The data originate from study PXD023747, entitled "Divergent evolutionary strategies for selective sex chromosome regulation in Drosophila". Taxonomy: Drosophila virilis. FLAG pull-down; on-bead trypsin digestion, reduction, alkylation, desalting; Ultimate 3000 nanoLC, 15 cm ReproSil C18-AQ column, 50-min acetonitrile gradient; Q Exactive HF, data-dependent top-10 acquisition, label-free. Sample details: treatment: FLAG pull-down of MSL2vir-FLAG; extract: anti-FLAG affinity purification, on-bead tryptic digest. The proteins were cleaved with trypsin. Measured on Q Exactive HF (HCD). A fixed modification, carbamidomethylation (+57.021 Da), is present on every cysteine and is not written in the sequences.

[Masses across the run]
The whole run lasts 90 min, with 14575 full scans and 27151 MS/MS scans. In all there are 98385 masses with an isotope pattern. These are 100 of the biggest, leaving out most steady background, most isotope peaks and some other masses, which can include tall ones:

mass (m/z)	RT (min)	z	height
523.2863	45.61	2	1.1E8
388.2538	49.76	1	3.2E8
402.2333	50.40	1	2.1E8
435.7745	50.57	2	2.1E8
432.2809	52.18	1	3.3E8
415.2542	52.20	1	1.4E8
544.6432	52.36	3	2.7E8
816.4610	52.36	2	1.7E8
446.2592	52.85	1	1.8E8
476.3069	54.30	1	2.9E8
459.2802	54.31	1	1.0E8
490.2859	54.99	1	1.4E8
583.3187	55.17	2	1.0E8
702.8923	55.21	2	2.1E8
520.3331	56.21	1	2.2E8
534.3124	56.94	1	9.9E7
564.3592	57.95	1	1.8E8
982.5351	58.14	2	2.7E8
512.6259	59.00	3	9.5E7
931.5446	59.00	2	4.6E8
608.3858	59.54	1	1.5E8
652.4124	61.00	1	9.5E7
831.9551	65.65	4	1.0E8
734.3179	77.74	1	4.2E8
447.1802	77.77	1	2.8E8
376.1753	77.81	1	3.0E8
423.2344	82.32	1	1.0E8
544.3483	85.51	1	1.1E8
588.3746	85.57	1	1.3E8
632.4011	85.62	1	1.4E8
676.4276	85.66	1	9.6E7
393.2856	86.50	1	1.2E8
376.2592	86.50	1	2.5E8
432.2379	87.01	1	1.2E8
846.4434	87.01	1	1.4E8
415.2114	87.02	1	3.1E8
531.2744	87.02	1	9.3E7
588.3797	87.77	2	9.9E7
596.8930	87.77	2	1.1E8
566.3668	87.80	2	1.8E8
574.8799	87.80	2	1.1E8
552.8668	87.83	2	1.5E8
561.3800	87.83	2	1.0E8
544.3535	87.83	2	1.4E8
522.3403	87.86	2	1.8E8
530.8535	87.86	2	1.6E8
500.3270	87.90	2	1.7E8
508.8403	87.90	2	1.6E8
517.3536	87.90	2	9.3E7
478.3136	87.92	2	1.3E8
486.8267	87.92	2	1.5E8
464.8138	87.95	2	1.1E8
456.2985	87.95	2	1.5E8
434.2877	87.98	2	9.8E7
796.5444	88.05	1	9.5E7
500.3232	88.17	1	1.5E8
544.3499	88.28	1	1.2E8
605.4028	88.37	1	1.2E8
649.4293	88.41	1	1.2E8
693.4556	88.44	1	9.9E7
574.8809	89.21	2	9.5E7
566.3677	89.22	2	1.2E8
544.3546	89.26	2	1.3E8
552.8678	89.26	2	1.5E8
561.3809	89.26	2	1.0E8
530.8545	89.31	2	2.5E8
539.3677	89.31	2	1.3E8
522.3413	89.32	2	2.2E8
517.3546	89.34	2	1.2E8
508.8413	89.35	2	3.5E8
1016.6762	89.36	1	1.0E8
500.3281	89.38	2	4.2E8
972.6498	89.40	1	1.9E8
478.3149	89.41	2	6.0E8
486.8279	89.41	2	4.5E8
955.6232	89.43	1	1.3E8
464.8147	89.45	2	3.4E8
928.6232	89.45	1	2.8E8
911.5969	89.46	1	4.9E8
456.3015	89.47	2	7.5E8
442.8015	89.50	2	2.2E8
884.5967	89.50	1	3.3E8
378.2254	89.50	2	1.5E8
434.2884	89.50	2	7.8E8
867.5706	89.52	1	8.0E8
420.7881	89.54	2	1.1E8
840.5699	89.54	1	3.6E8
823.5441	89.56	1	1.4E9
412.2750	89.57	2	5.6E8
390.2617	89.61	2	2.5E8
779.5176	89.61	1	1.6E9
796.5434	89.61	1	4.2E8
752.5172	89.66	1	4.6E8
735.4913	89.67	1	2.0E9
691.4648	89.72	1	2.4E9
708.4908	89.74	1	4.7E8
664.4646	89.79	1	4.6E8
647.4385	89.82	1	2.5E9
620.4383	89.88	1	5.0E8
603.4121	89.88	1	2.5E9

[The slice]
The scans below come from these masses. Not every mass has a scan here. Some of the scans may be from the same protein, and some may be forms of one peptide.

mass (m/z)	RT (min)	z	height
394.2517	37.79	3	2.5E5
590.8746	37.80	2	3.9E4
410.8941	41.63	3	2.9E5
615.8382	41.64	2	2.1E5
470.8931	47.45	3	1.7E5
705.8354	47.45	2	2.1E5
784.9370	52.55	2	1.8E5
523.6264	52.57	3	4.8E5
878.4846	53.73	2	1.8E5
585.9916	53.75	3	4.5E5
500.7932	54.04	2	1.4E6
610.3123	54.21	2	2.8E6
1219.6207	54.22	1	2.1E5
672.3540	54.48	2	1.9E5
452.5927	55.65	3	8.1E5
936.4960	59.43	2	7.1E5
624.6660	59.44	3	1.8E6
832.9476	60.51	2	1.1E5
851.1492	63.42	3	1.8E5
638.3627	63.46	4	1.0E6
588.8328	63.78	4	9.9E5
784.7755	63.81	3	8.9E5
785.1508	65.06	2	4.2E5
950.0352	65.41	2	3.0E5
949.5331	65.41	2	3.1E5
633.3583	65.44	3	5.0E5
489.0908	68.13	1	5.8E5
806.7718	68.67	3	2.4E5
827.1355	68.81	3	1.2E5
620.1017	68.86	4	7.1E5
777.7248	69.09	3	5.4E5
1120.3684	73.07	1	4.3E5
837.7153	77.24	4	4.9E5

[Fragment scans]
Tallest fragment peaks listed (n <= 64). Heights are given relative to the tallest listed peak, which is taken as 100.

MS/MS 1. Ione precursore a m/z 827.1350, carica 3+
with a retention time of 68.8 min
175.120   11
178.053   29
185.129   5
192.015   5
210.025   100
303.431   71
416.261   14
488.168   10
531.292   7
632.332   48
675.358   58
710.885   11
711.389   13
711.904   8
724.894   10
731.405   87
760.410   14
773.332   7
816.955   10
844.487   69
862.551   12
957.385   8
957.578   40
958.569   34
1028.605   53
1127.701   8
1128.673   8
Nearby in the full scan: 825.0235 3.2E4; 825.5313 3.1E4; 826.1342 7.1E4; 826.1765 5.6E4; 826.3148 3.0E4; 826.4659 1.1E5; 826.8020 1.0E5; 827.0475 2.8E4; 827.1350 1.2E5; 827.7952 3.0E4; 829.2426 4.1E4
Candidate: LALKHSLVGAEDDVALIVTDLQR selected as M+3
Estimated confidence: 99%
Also possible: none found
Peak identities:
175.120,y1
185.129,b2
416.261,y3
531.292,y4
632.332,y5
675.358,b13++
724.894,b14++
731.405,y6
760.410,b15++
816.955,b16++
844.487,y7
862.551,b8
957.578,y8
1028.605,y9

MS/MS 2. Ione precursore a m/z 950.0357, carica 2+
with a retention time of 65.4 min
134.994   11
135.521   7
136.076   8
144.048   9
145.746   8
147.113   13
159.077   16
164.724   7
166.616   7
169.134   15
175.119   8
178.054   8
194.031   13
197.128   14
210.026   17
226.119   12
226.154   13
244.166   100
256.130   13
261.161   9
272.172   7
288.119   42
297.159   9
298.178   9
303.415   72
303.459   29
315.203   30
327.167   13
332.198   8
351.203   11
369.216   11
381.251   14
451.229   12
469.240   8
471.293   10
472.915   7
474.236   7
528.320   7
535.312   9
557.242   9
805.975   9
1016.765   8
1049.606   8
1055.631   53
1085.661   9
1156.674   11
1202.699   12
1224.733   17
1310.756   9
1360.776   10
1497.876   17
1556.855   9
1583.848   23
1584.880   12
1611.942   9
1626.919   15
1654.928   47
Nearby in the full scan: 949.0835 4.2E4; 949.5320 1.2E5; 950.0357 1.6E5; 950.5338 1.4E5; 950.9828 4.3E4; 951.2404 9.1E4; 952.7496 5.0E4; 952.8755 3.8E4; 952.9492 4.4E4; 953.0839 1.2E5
Candidate: SAEISSVLEERILGVAPK selected as M+1
Estimated confidence: 90%
Also possible: none found
Peak identities:
147.113,y1
159.077,b2
226.154,y2-H2O
244.166,y2
288.119,b3
298.178,y3-NH3
315.203,y3
471.293,y5
805.975,y15++
1224.733,y11
1497.876,y14

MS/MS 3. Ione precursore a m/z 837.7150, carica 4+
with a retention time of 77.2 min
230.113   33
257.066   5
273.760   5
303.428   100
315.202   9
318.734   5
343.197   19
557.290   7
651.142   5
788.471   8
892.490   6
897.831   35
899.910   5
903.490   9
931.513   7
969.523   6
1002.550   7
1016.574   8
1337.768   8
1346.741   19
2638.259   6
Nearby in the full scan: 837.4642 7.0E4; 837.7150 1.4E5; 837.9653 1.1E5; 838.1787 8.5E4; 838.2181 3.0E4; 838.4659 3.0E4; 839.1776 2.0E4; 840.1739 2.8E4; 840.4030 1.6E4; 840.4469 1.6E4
Candidate: TGAIVDVPVGNELLGRVVDALGNAIDGKGAINTK selected as M+1
Estimated confidence: 30%
Also possible: TGAIVDVPVGN(+0.98)ELLGRVVDALGNAIDGKGAINTK (15%); TGAIVDVPVGNELLGRVVDALGN(+0.98)AIDGKGAINTK (15%)
Peak identities for the first candidate:
230.113,b3
315.202,a4
343.197,b4
557.290,b6
897.831,y27+++
903.490,y9
1016.574,y10

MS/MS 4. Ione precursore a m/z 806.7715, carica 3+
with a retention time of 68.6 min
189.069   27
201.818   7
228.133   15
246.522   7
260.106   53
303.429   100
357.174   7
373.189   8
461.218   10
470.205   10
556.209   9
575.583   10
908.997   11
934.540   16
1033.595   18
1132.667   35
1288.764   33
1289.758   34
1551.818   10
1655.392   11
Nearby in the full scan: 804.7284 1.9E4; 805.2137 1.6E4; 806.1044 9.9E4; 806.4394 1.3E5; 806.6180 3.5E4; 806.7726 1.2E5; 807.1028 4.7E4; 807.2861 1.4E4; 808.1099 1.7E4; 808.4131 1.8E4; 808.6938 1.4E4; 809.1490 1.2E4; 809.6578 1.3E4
Candidate: GMALNLEADNVGVVVFGNDKLIK selected as M+2
Estimated confidence: 90%
Also possible: none found
Peak identities:
189.069,b2
228.133,int(LN)
260.106,b3
357.174,int(NLE)
373.189,b4
470.205,b5-NH3
908.997,y17++
934.540,y8
1033.595,y9
1132.667,y10
1288.764,y12
1289.758,y12 isotope

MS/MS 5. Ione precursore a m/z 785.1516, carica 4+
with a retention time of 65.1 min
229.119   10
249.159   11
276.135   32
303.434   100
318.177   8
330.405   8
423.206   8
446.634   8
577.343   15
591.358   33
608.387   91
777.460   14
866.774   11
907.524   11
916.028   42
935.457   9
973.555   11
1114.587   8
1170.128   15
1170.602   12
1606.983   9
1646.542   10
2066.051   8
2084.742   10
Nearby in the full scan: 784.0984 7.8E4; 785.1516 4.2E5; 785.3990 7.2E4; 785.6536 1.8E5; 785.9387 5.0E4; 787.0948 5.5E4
Candidate: GFAFVEFDDYDPVDKVVLQKQHQLNGK selected as M+1
Estimated confidence: 60%
Also possible: none found
Peak identities:
276.135,b3
318.177,y3
423.206,b4
907.524,y16-NH3++
916.028,y16++
973.555,y17++

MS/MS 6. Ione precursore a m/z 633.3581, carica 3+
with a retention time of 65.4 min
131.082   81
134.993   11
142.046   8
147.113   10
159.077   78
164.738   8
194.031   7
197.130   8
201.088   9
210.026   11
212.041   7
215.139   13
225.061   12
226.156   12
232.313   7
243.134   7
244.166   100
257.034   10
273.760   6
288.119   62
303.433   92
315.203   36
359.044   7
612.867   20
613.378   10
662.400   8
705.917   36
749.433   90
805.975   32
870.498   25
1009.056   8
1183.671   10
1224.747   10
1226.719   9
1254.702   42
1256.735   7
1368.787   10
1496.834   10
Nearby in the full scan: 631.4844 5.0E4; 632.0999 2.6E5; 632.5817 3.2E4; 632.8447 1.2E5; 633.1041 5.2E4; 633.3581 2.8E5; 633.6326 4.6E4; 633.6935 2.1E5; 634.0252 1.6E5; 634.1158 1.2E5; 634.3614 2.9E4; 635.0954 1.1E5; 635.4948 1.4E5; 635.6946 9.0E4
Candidate: SAEISSVLEERILGVAPK
Estimated confidence: 99%
Also possible: none found
Peak identities:
131.082,a2
147.113,y1
159.077,b2
201.088,int(AE)
215.139,int(EI-CO)
226.156,y2-H2O
243.134,int(EI)
244.166,y2
288.119,b3
315.203,y3
612.867,y11++
662.400,y12++
705.917,y13++
749.433,y14++
805.975,y15++
870.498,y16++
1224.747,y11

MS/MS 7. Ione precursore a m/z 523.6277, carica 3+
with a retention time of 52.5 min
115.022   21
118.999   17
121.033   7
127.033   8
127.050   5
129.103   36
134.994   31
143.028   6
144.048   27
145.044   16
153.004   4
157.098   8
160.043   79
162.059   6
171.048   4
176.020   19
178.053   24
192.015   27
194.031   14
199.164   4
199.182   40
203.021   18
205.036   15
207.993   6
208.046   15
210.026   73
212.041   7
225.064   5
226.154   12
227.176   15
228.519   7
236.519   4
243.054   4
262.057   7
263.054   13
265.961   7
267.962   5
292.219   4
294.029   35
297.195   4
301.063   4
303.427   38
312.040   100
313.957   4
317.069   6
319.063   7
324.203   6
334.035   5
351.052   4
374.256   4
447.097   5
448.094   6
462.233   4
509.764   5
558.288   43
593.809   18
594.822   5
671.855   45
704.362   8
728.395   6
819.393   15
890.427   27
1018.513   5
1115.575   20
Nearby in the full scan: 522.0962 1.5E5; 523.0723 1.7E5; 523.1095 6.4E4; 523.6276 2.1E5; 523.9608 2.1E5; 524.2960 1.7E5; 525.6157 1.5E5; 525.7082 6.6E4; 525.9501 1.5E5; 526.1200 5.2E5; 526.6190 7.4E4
Candidate: ILGVAPKADLEETGR
Estimated confidence: 99%
Also possible: none found
Peak identities:
199.182,a2
227.176,b2
297.195,int(APK)
462.233,y4
509.764,y9++
558.288,y10++
593.809,y11++
671.855,y13++
704.362,y6
728.395,y14++
819.393,y7
890.427,y8
1018.513,y9
1115.575,y10

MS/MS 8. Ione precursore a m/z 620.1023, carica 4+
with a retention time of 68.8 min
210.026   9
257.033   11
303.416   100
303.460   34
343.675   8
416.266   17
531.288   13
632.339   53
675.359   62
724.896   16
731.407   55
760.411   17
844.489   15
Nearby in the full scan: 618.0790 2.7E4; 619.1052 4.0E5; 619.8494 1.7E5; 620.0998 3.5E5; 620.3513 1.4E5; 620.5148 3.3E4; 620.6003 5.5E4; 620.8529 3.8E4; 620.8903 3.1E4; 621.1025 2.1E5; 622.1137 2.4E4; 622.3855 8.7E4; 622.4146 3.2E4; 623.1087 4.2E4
Candidate: LALKHSLVGAEDDVALIVTDLQR selected as M+1
Estimated confidence: 90%
Also possible: none found
Peak identities:
416.266,y3
531.288,y4
632.339,y5
675.359,b13++
724.896,b14++
731.407,y6
760.411,b15++
844.489,y7

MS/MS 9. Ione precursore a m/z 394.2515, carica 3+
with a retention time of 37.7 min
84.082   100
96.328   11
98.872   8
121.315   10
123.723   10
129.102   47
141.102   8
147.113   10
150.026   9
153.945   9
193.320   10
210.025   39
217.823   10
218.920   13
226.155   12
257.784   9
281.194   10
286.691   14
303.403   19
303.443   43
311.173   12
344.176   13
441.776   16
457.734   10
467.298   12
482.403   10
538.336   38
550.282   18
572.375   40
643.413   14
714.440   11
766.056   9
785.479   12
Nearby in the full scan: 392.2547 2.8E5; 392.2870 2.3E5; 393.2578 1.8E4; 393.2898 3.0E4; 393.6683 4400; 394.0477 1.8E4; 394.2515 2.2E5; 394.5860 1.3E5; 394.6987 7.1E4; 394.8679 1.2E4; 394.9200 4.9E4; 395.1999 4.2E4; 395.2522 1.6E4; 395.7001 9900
Candidate: KAVPAAAPKVTK
Estimated confidence: 99%
Also possible: none found
Peak identities:
84.082,immonium K-NH3
129.102,y1-H2O
141.102,b3-H2O++
147.113,y1
281.194,b3-H2O
286.691,y5++
311.173,int(PAAA)
441.776,y9++
467.298,b5
538.336,b6
572.375,y5
643.413,y6
714.440,y7
785.479,y8

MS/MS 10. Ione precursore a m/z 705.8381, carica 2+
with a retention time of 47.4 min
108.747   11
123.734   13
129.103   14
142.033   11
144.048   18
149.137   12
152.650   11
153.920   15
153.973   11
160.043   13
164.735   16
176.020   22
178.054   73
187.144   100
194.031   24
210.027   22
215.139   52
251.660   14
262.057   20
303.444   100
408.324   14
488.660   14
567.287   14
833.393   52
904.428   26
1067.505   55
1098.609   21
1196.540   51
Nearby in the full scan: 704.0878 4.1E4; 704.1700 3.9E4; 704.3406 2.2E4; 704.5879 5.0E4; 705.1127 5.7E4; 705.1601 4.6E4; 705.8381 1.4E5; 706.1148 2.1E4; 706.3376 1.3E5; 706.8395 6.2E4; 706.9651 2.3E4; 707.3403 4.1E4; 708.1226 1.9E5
Candidate: TLEYATQYEHR
Estimated confidence: 85%
Also possible: none found
Peak identities:
187.144,a2
215.139,b2
833.393,y6
904.428,y7
1067.505,y8
1196.540,y9

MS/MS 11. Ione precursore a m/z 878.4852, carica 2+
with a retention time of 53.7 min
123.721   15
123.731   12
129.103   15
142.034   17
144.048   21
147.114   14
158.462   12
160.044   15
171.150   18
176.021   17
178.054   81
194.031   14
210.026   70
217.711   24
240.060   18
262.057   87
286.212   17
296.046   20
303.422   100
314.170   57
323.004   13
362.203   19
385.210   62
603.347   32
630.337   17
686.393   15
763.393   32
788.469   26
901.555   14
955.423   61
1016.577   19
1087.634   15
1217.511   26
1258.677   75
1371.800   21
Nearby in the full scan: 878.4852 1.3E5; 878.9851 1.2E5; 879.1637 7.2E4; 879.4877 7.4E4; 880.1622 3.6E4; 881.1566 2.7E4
Candidate: VVDALGNAIDGKGAINTK
Estimated confidence: 90%
Also possible: none found
Peak identities:
129.103,y1-H2O
147.114,y1
171.150,a2
314.170,b3
362.203,y3
385.210,b4
603.347,y6
686.393,y14++
788.469,y8
1016.577,y10
1258.677,y13

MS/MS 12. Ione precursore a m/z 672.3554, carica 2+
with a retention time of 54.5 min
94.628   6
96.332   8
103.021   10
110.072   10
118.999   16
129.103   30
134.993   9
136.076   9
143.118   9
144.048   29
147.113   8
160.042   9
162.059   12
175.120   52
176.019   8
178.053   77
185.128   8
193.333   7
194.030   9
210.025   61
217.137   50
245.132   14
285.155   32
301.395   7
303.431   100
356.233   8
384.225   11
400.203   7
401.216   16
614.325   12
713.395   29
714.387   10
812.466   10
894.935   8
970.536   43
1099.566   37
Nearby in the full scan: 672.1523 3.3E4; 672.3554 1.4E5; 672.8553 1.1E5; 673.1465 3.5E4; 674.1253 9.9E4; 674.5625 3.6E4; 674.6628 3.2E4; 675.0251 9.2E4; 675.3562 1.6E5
Candidate: MLEGTVVNVPER
Estimated confidence: 99%
Also possible: none found
Peak identities:
175.120,y1
217.137,a2
245.132,b2
401.216,y3
614.325,y5
713.395,y6
812.466,y7
970.536,y9
1099.566,y10

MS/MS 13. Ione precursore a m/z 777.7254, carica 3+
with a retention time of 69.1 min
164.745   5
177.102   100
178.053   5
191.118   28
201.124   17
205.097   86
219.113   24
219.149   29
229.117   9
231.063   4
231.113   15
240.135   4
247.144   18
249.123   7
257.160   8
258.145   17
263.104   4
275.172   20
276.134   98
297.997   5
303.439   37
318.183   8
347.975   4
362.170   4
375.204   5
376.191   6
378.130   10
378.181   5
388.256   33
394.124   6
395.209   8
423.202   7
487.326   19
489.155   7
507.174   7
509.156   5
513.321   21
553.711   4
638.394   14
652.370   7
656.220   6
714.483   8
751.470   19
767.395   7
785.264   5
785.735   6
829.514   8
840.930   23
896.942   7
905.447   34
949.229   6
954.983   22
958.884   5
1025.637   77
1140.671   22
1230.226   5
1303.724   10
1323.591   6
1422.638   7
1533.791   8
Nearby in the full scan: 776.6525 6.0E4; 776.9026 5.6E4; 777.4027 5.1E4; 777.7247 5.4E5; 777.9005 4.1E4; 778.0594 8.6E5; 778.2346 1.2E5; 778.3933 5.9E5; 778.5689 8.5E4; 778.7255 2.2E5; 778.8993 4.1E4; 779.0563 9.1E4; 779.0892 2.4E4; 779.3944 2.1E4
Candidate: GFAFVEFDDYDPVDKVVLQK
Estimated confidence: 99%
Also possible: none found
Peak identities:
177.102,a2
191.118,int(FA-CO)
201.124,int(VE-CO)
205.097,b2
219.113,int(FA)
219.149,int(FV-CO)
229.117,int(VE)
231.063,int(DD)
247.144,int(FV)
257.160,y2-H2O
258.145,y2-NH3
263.104,int(FD)
275.172,y2
276.134,b3
318.183,int(AFV)
378.130,int(FDD)
388.256,y3
394.124,int(DDY)
395.209,a4
423.202,b4
487.326,y4
507.174,int(EFDD)
509.156,int(DDYD)
513.321,y9++
652.370,y11++
714.483,y6
767.395,y13++
829.514,y7
840.930,y14++
896.942,y15-NH3++
905.447,y15++
954.983,y16++
1025.637,y9
1140.671,y10
1303.724,y11
1533.791,y13

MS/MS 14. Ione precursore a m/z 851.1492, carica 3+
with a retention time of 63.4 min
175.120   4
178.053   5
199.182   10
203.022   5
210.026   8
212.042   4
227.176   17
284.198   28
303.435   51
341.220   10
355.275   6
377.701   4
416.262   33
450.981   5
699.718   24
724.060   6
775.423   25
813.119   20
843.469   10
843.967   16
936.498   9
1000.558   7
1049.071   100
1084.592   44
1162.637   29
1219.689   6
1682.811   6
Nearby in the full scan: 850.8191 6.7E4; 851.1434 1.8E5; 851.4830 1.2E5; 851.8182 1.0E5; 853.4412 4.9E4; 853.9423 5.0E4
Candidate: ILGVAPKADLEETGRVLSIGDGIAR selected as M+1
Estimated confidence: 90%
Also possible: none found
Peak identities:
175.120,y1
199.182,a2
227.176,b2
284.198,b3
341.220,int(LGVA)
416.262,y4
775.423,y23+++
813.119,y24+++
843.469,y16++
843.967,y16++ isotope
936.498,y18++
1000.558,y19++
1049.071,y20++
1084.592,y21++
1162.637,y23++

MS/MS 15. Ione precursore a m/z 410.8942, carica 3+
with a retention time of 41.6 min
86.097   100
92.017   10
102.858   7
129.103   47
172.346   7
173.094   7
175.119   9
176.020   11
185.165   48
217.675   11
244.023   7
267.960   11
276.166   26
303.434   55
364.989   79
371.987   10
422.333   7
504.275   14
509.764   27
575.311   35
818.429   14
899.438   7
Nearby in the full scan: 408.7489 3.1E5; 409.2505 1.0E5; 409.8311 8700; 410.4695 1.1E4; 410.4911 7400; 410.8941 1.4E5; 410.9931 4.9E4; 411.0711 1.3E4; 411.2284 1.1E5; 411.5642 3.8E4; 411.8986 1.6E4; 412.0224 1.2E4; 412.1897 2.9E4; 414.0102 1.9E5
Candidate: IVAEDKAVETR
Estimated confidence: 99%
Also possible: none found
Peak identities:
86.097,immonium L/I
175.119,y1
185.165,a2
276.166,y2
504.275,y4
509.764,y9++
575.311,y5
818.429,y7

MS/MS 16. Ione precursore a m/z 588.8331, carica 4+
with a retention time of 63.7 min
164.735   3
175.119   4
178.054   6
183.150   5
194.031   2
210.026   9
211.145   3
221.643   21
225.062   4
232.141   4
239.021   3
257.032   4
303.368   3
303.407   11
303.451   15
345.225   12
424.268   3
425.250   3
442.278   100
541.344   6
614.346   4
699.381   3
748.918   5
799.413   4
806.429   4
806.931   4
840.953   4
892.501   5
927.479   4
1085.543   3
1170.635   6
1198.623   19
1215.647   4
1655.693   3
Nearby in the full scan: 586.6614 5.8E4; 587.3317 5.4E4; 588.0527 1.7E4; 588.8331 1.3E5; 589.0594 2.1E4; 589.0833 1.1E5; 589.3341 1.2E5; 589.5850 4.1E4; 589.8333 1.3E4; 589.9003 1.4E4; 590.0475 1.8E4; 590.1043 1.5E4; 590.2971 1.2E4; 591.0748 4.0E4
Candidate: VSVREPMQTGIKAVDSLVPIGR
Estimated confidence: 99%
Also possible: none found
Peak identities:
175.119,y1
183.150,int(PI-CO)
211.145,int(PI)
221.643,b4++
232.141,y2
345.225,y3
424.268,b4-H2O
425.250,b4-NH3
442.278,b4
541.344,y5
699.381,b13++
748.918,b14++
799.413,b7
806.429,b15++
806.931,b15++ isotope
840.953,b16-H2O++
927.479,b8
1085.543,b10
1170.635,a11
1198.623,b11

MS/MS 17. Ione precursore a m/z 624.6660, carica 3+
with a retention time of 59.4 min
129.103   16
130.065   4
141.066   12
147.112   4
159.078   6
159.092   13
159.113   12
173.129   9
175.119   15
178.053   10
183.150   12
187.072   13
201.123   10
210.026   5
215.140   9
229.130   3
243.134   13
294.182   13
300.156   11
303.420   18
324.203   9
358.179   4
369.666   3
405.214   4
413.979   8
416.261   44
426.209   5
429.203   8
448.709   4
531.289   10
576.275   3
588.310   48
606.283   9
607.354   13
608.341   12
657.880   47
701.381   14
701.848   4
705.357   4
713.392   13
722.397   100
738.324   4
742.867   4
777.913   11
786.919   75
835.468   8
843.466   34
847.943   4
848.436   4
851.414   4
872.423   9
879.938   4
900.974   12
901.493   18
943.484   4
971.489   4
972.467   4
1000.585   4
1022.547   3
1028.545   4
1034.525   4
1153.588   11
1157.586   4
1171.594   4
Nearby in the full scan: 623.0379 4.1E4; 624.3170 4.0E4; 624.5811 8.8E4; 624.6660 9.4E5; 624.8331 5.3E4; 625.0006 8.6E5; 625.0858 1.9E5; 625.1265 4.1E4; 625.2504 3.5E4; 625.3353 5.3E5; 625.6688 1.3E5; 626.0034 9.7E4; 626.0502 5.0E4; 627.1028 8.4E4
Candidate: ADLEETGRVLSIGDGIAR
Estimated confidence: 99%
Also possible: none found
Peak identities:
159.078,a2
173.129,int(LS-CO)
175.119,y1
187.072,b2
201.123,int(LS)
215.140,int(LE-CO)
229.130,y2-NH3
243.134,int(LE)
300.156,b3
416.261,y4
429.203,b4
531.289,y5
588.310,y6
607.354,y12++
657.880,y13++
713.392,y14-H2O++
722.397,y14++
777.913,y15-H2O++
786.919,y15++
843.466,y16++
872.423,b8
900.974,y17++
943.484,a9
971.489,b9
1000.585,y10
1153.588,b11-H2O
1171.594,b11

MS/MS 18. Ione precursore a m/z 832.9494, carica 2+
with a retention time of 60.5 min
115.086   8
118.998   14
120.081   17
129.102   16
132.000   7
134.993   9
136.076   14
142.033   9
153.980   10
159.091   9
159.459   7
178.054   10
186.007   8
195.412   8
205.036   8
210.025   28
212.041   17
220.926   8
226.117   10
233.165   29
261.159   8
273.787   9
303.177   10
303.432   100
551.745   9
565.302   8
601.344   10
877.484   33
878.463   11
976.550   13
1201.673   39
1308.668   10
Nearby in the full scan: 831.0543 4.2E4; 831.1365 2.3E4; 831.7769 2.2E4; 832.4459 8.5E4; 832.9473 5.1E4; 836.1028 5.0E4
Candidate: FLSDPQVQALYVQR selected as M+1
Estimated confidence: 90%
Also possible: none found
Peak identities:
120.081,immonium F
136.076,immonium Y
233.165,a2
261.159,b2
303.177,y2
565.302,y4
601.344,y10++
877.484,y7
976.550,y8
1201.673,y10

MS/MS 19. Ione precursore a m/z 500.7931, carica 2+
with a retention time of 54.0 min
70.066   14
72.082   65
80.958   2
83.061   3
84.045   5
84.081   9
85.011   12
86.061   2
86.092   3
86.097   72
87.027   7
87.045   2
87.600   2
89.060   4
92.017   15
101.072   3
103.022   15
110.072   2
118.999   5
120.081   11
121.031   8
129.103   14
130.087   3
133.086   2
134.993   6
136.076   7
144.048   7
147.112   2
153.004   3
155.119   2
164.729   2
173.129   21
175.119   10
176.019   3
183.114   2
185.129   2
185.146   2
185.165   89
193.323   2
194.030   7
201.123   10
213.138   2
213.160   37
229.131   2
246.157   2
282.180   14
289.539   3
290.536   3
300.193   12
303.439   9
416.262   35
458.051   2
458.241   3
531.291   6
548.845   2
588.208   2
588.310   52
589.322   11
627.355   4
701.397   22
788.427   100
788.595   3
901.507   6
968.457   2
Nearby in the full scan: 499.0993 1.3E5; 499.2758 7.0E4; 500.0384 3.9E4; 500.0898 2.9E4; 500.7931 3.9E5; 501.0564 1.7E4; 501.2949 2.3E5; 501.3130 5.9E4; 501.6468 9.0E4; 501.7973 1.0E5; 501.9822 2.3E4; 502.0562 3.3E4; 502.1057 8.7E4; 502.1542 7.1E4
Relative to scan 17, the neutral mass is about 871.40 Da lighter. Shared peaks include scan 17's y1, y4, y5 and y6. Moved by the same mass: that scan's b11 to 300.193 (b3 here).
Candidate: VLSIGDGIAR
Estimated confidence: 99%
Also possible: none found
Peak identities:
72.082,immonium V
86.097,immonium L/I
173.129,int(LS-CO)
175.119,y1
183.114,int(LS-H2O)
185.129,int(IA)
185.165,a2
201.123,int(LS)
213.160,b2
229.131,y2-NH3
246.157,y2
282.180,b3-H2O
300.193,b3
416.262,y4
531.291,y5
588.310,y6
701.397,y7
788.427,y8
901.507,y9

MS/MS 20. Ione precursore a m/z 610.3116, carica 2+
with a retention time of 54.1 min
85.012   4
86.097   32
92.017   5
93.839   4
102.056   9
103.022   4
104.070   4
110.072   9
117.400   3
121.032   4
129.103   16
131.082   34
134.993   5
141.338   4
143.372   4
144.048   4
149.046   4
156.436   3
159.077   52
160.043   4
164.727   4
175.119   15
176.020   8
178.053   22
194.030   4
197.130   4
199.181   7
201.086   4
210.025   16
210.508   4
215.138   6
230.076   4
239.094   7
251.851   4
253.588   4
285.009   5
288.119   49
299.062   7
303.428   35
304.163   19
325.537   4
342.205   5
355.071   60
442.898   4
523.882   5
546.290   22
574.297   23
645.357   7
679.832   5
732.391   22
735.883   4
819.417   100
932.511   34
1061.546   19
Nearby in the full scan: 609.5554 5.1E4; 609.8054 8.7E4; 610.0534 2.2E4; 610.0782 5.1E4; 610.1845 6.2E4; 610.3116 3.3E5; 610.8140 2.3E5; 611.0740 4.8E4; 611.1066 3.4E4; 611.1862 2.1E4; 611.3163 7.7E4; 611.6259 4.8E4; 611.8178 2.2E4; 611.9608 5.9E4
Compared with scan 6, this peptide measures about 678.44 Da lighter. Recurring here: scan 6's b2 and b3. Moved by the same mass: scan 6's y11 to 546.290 (y4 here).
Candidate: SAEISSVLEER
Estimated confidence: 99%
Also possible: none found
Peak identities:
86.097,immonium L/I
102.056,immonium E
131.082,a2
159.077,b2
175.119,y1
201.086,int(AE)
288.119,b3
304.163,y2
342.205,int(VLE)
546.290,y4
645.357,y5
732.391,y6
819.417,y7
932.511,y8
1061.546,y9

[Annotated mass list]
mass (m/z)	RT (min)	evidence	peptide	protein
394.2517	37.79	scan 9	KAVPAAAPKVTK	Ribosomal L1 domain-containing protein CG13096 (B4M8W4)
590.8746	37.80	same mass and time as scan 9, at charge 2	KAVPAAAPKVTK	Ribosomal L1 domain-containing protein CG13096 (B4M8W4)
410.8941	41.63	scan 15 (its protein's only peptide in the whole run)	IVAEDKAVETR	Dynein heavy chain, cytoplasmic (B4MG05) (rests on one peptide)
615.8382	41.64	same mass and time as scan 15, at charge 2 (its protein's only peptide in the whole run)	IVAEDKAVETR	Dynein heavy chain, cytoplasmic (B4MG05) (rests on one peptide)
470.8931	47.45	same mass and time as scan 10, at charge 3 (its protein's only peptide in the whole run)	TLEYATQYEHR	Replication factor C subunit 3 (B4LV30) (rests on one peptide)
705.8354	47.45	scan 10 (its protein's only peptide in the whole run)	TLEYATQYEHR	Replication factor C subunit 3 (B4LV30) (rests on one peptide)
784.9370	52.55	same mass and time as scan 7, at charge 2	ILGVAPKADLEETGR	ATP synthase subunit alpha (B4LIV0)
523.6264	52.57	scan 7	ILGVAPKADLEETGR	ATP synthase subunit alpha (B4LIV0)
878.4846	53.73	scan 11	VVDALGNAIDGKGAINTK	ATP synthase subunit alpha (B4LIV0)
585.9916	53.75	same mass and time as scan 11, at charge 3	VVDALGNAIDGKGAINTK	ATP synthase subunit alpha (B4LIV0)
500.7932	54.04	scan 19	VLSIGDGIAR	ATP synthase subunit alpha (B4LIV0)
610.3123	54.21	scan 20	SAEISSVLEER	ATP synthase subunit alpha (B4LIV0)
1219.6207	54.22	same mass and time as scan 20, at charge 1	SAEISSVLEER	ATP synthase subunit alpha (B4LIV0)
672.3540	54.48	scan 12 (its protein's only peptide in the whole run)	MLEGTVVNVPER	CG4538-PA (Q8I1D6) (rests on one peptide)
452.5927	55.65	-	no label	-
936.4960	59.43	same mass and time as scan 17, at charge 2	ADLEETGRVLSIGDGIAR	ATP synthase subunit alpha (B4LIV0)
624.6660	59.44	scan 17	ADLEETGRVLSIGDGIAR	ATP synthase subunit alpha (B4LIV0)
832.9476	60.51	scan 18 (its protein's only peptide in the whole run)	FLSDPQVQALYVQR selected as M+1	Dynein heavy chain, cytoplasmic (B4MG05) (rests on one peptide)
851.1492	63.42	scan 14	ILGVAPKADLEETGRVLSIGDGIAR selected as M+1	ATP synthase subunit alpha (B4LIV0)
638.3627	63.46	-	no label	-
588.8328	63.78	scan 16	VSVREPMQTGIKAVDSLVPIGR	ATP synthase subunit alpha (B4LIV0)
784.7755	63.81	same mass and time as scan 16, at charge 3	VSVREPMQTGIKAVDSLVPIGR	ATP synthase subunit alpha (B4LIV0)
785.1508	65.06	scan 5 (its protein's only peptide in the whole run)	GFAFVEFDDYDPVDKVVLQKQHQLNGK selected as M+1 (uncertain)	Uncharacterized protein, isoform A (B4LWP1), if the peptide is right (rests on one peptide)
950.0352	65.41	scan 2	SAEISSVLEERILGVAPK selected as M+1	ATP synthase subunit alpha (B4LIV0)
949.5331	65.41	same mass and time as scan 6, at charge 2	SAEISSVLEERILGVAPK	ATP synthase subunit alpha (B4LIV0)
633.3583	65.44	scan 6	SAEISSVLEERILGVAPK	ATP synthase subunit alpha (B4LIV0)
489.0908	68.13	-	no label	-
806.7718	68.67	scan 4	GMALNLEADNVGVVVFGNDKLIK selected as M+2	ATP synthase subunit alpha (B4LIV0)
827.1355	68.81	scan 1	LALKHSLVGAEDDVALIVTDLQR selected as M+3	Ribosomal L1 domain-containing protein CG13096 (B4M8W4)
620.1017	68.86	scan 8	LALKHSLVGAEDDVALIVTDLQR selected as M+1	Ribosomal L1 domain-containing protein CG13096 (B4M8W4)
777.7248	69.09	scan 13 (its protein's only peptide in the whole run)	GFAFVEFDDYDPVDKVVLQK	Uncharacterized protein, isoform A (B4LWP1) (rests on one peptide)
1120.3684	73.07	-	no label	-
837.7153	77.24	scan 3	TGAIVDVPVGNELLGRVVDALGNAIDGKGAINTK selected as M+1 (only a guess)	ATP synthase subunit alpha (B4LIV0), if the peptide is right

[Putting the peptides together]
- Scans 1, 8 and 9: 2 peptides of Ribosomal L1 domain-containing protein CG13096 (Dvir\GJ18198, B4M8W4). These scans cover residues 98-109 and 284-306 of its 573 residues.
- Scans 2, 4, 6, 7, 11, 14, 16, 17, 19 and 20: 9 peptides of ATP synthase subunit alpha (Dvir\GJ22050, B4LIV0). These scans cover residues 45-80, 101-123, 147-164 and 180-201 of its 550 residues. Scan 3 may belong here too.
- Scans 15 and 18: 2 peptides of Dynein heavy chain, cytoplasmic (Dvir\GJ15472, B4MG05). These scans cover residues 64-77 and 1233-1243 of its 4643 residues.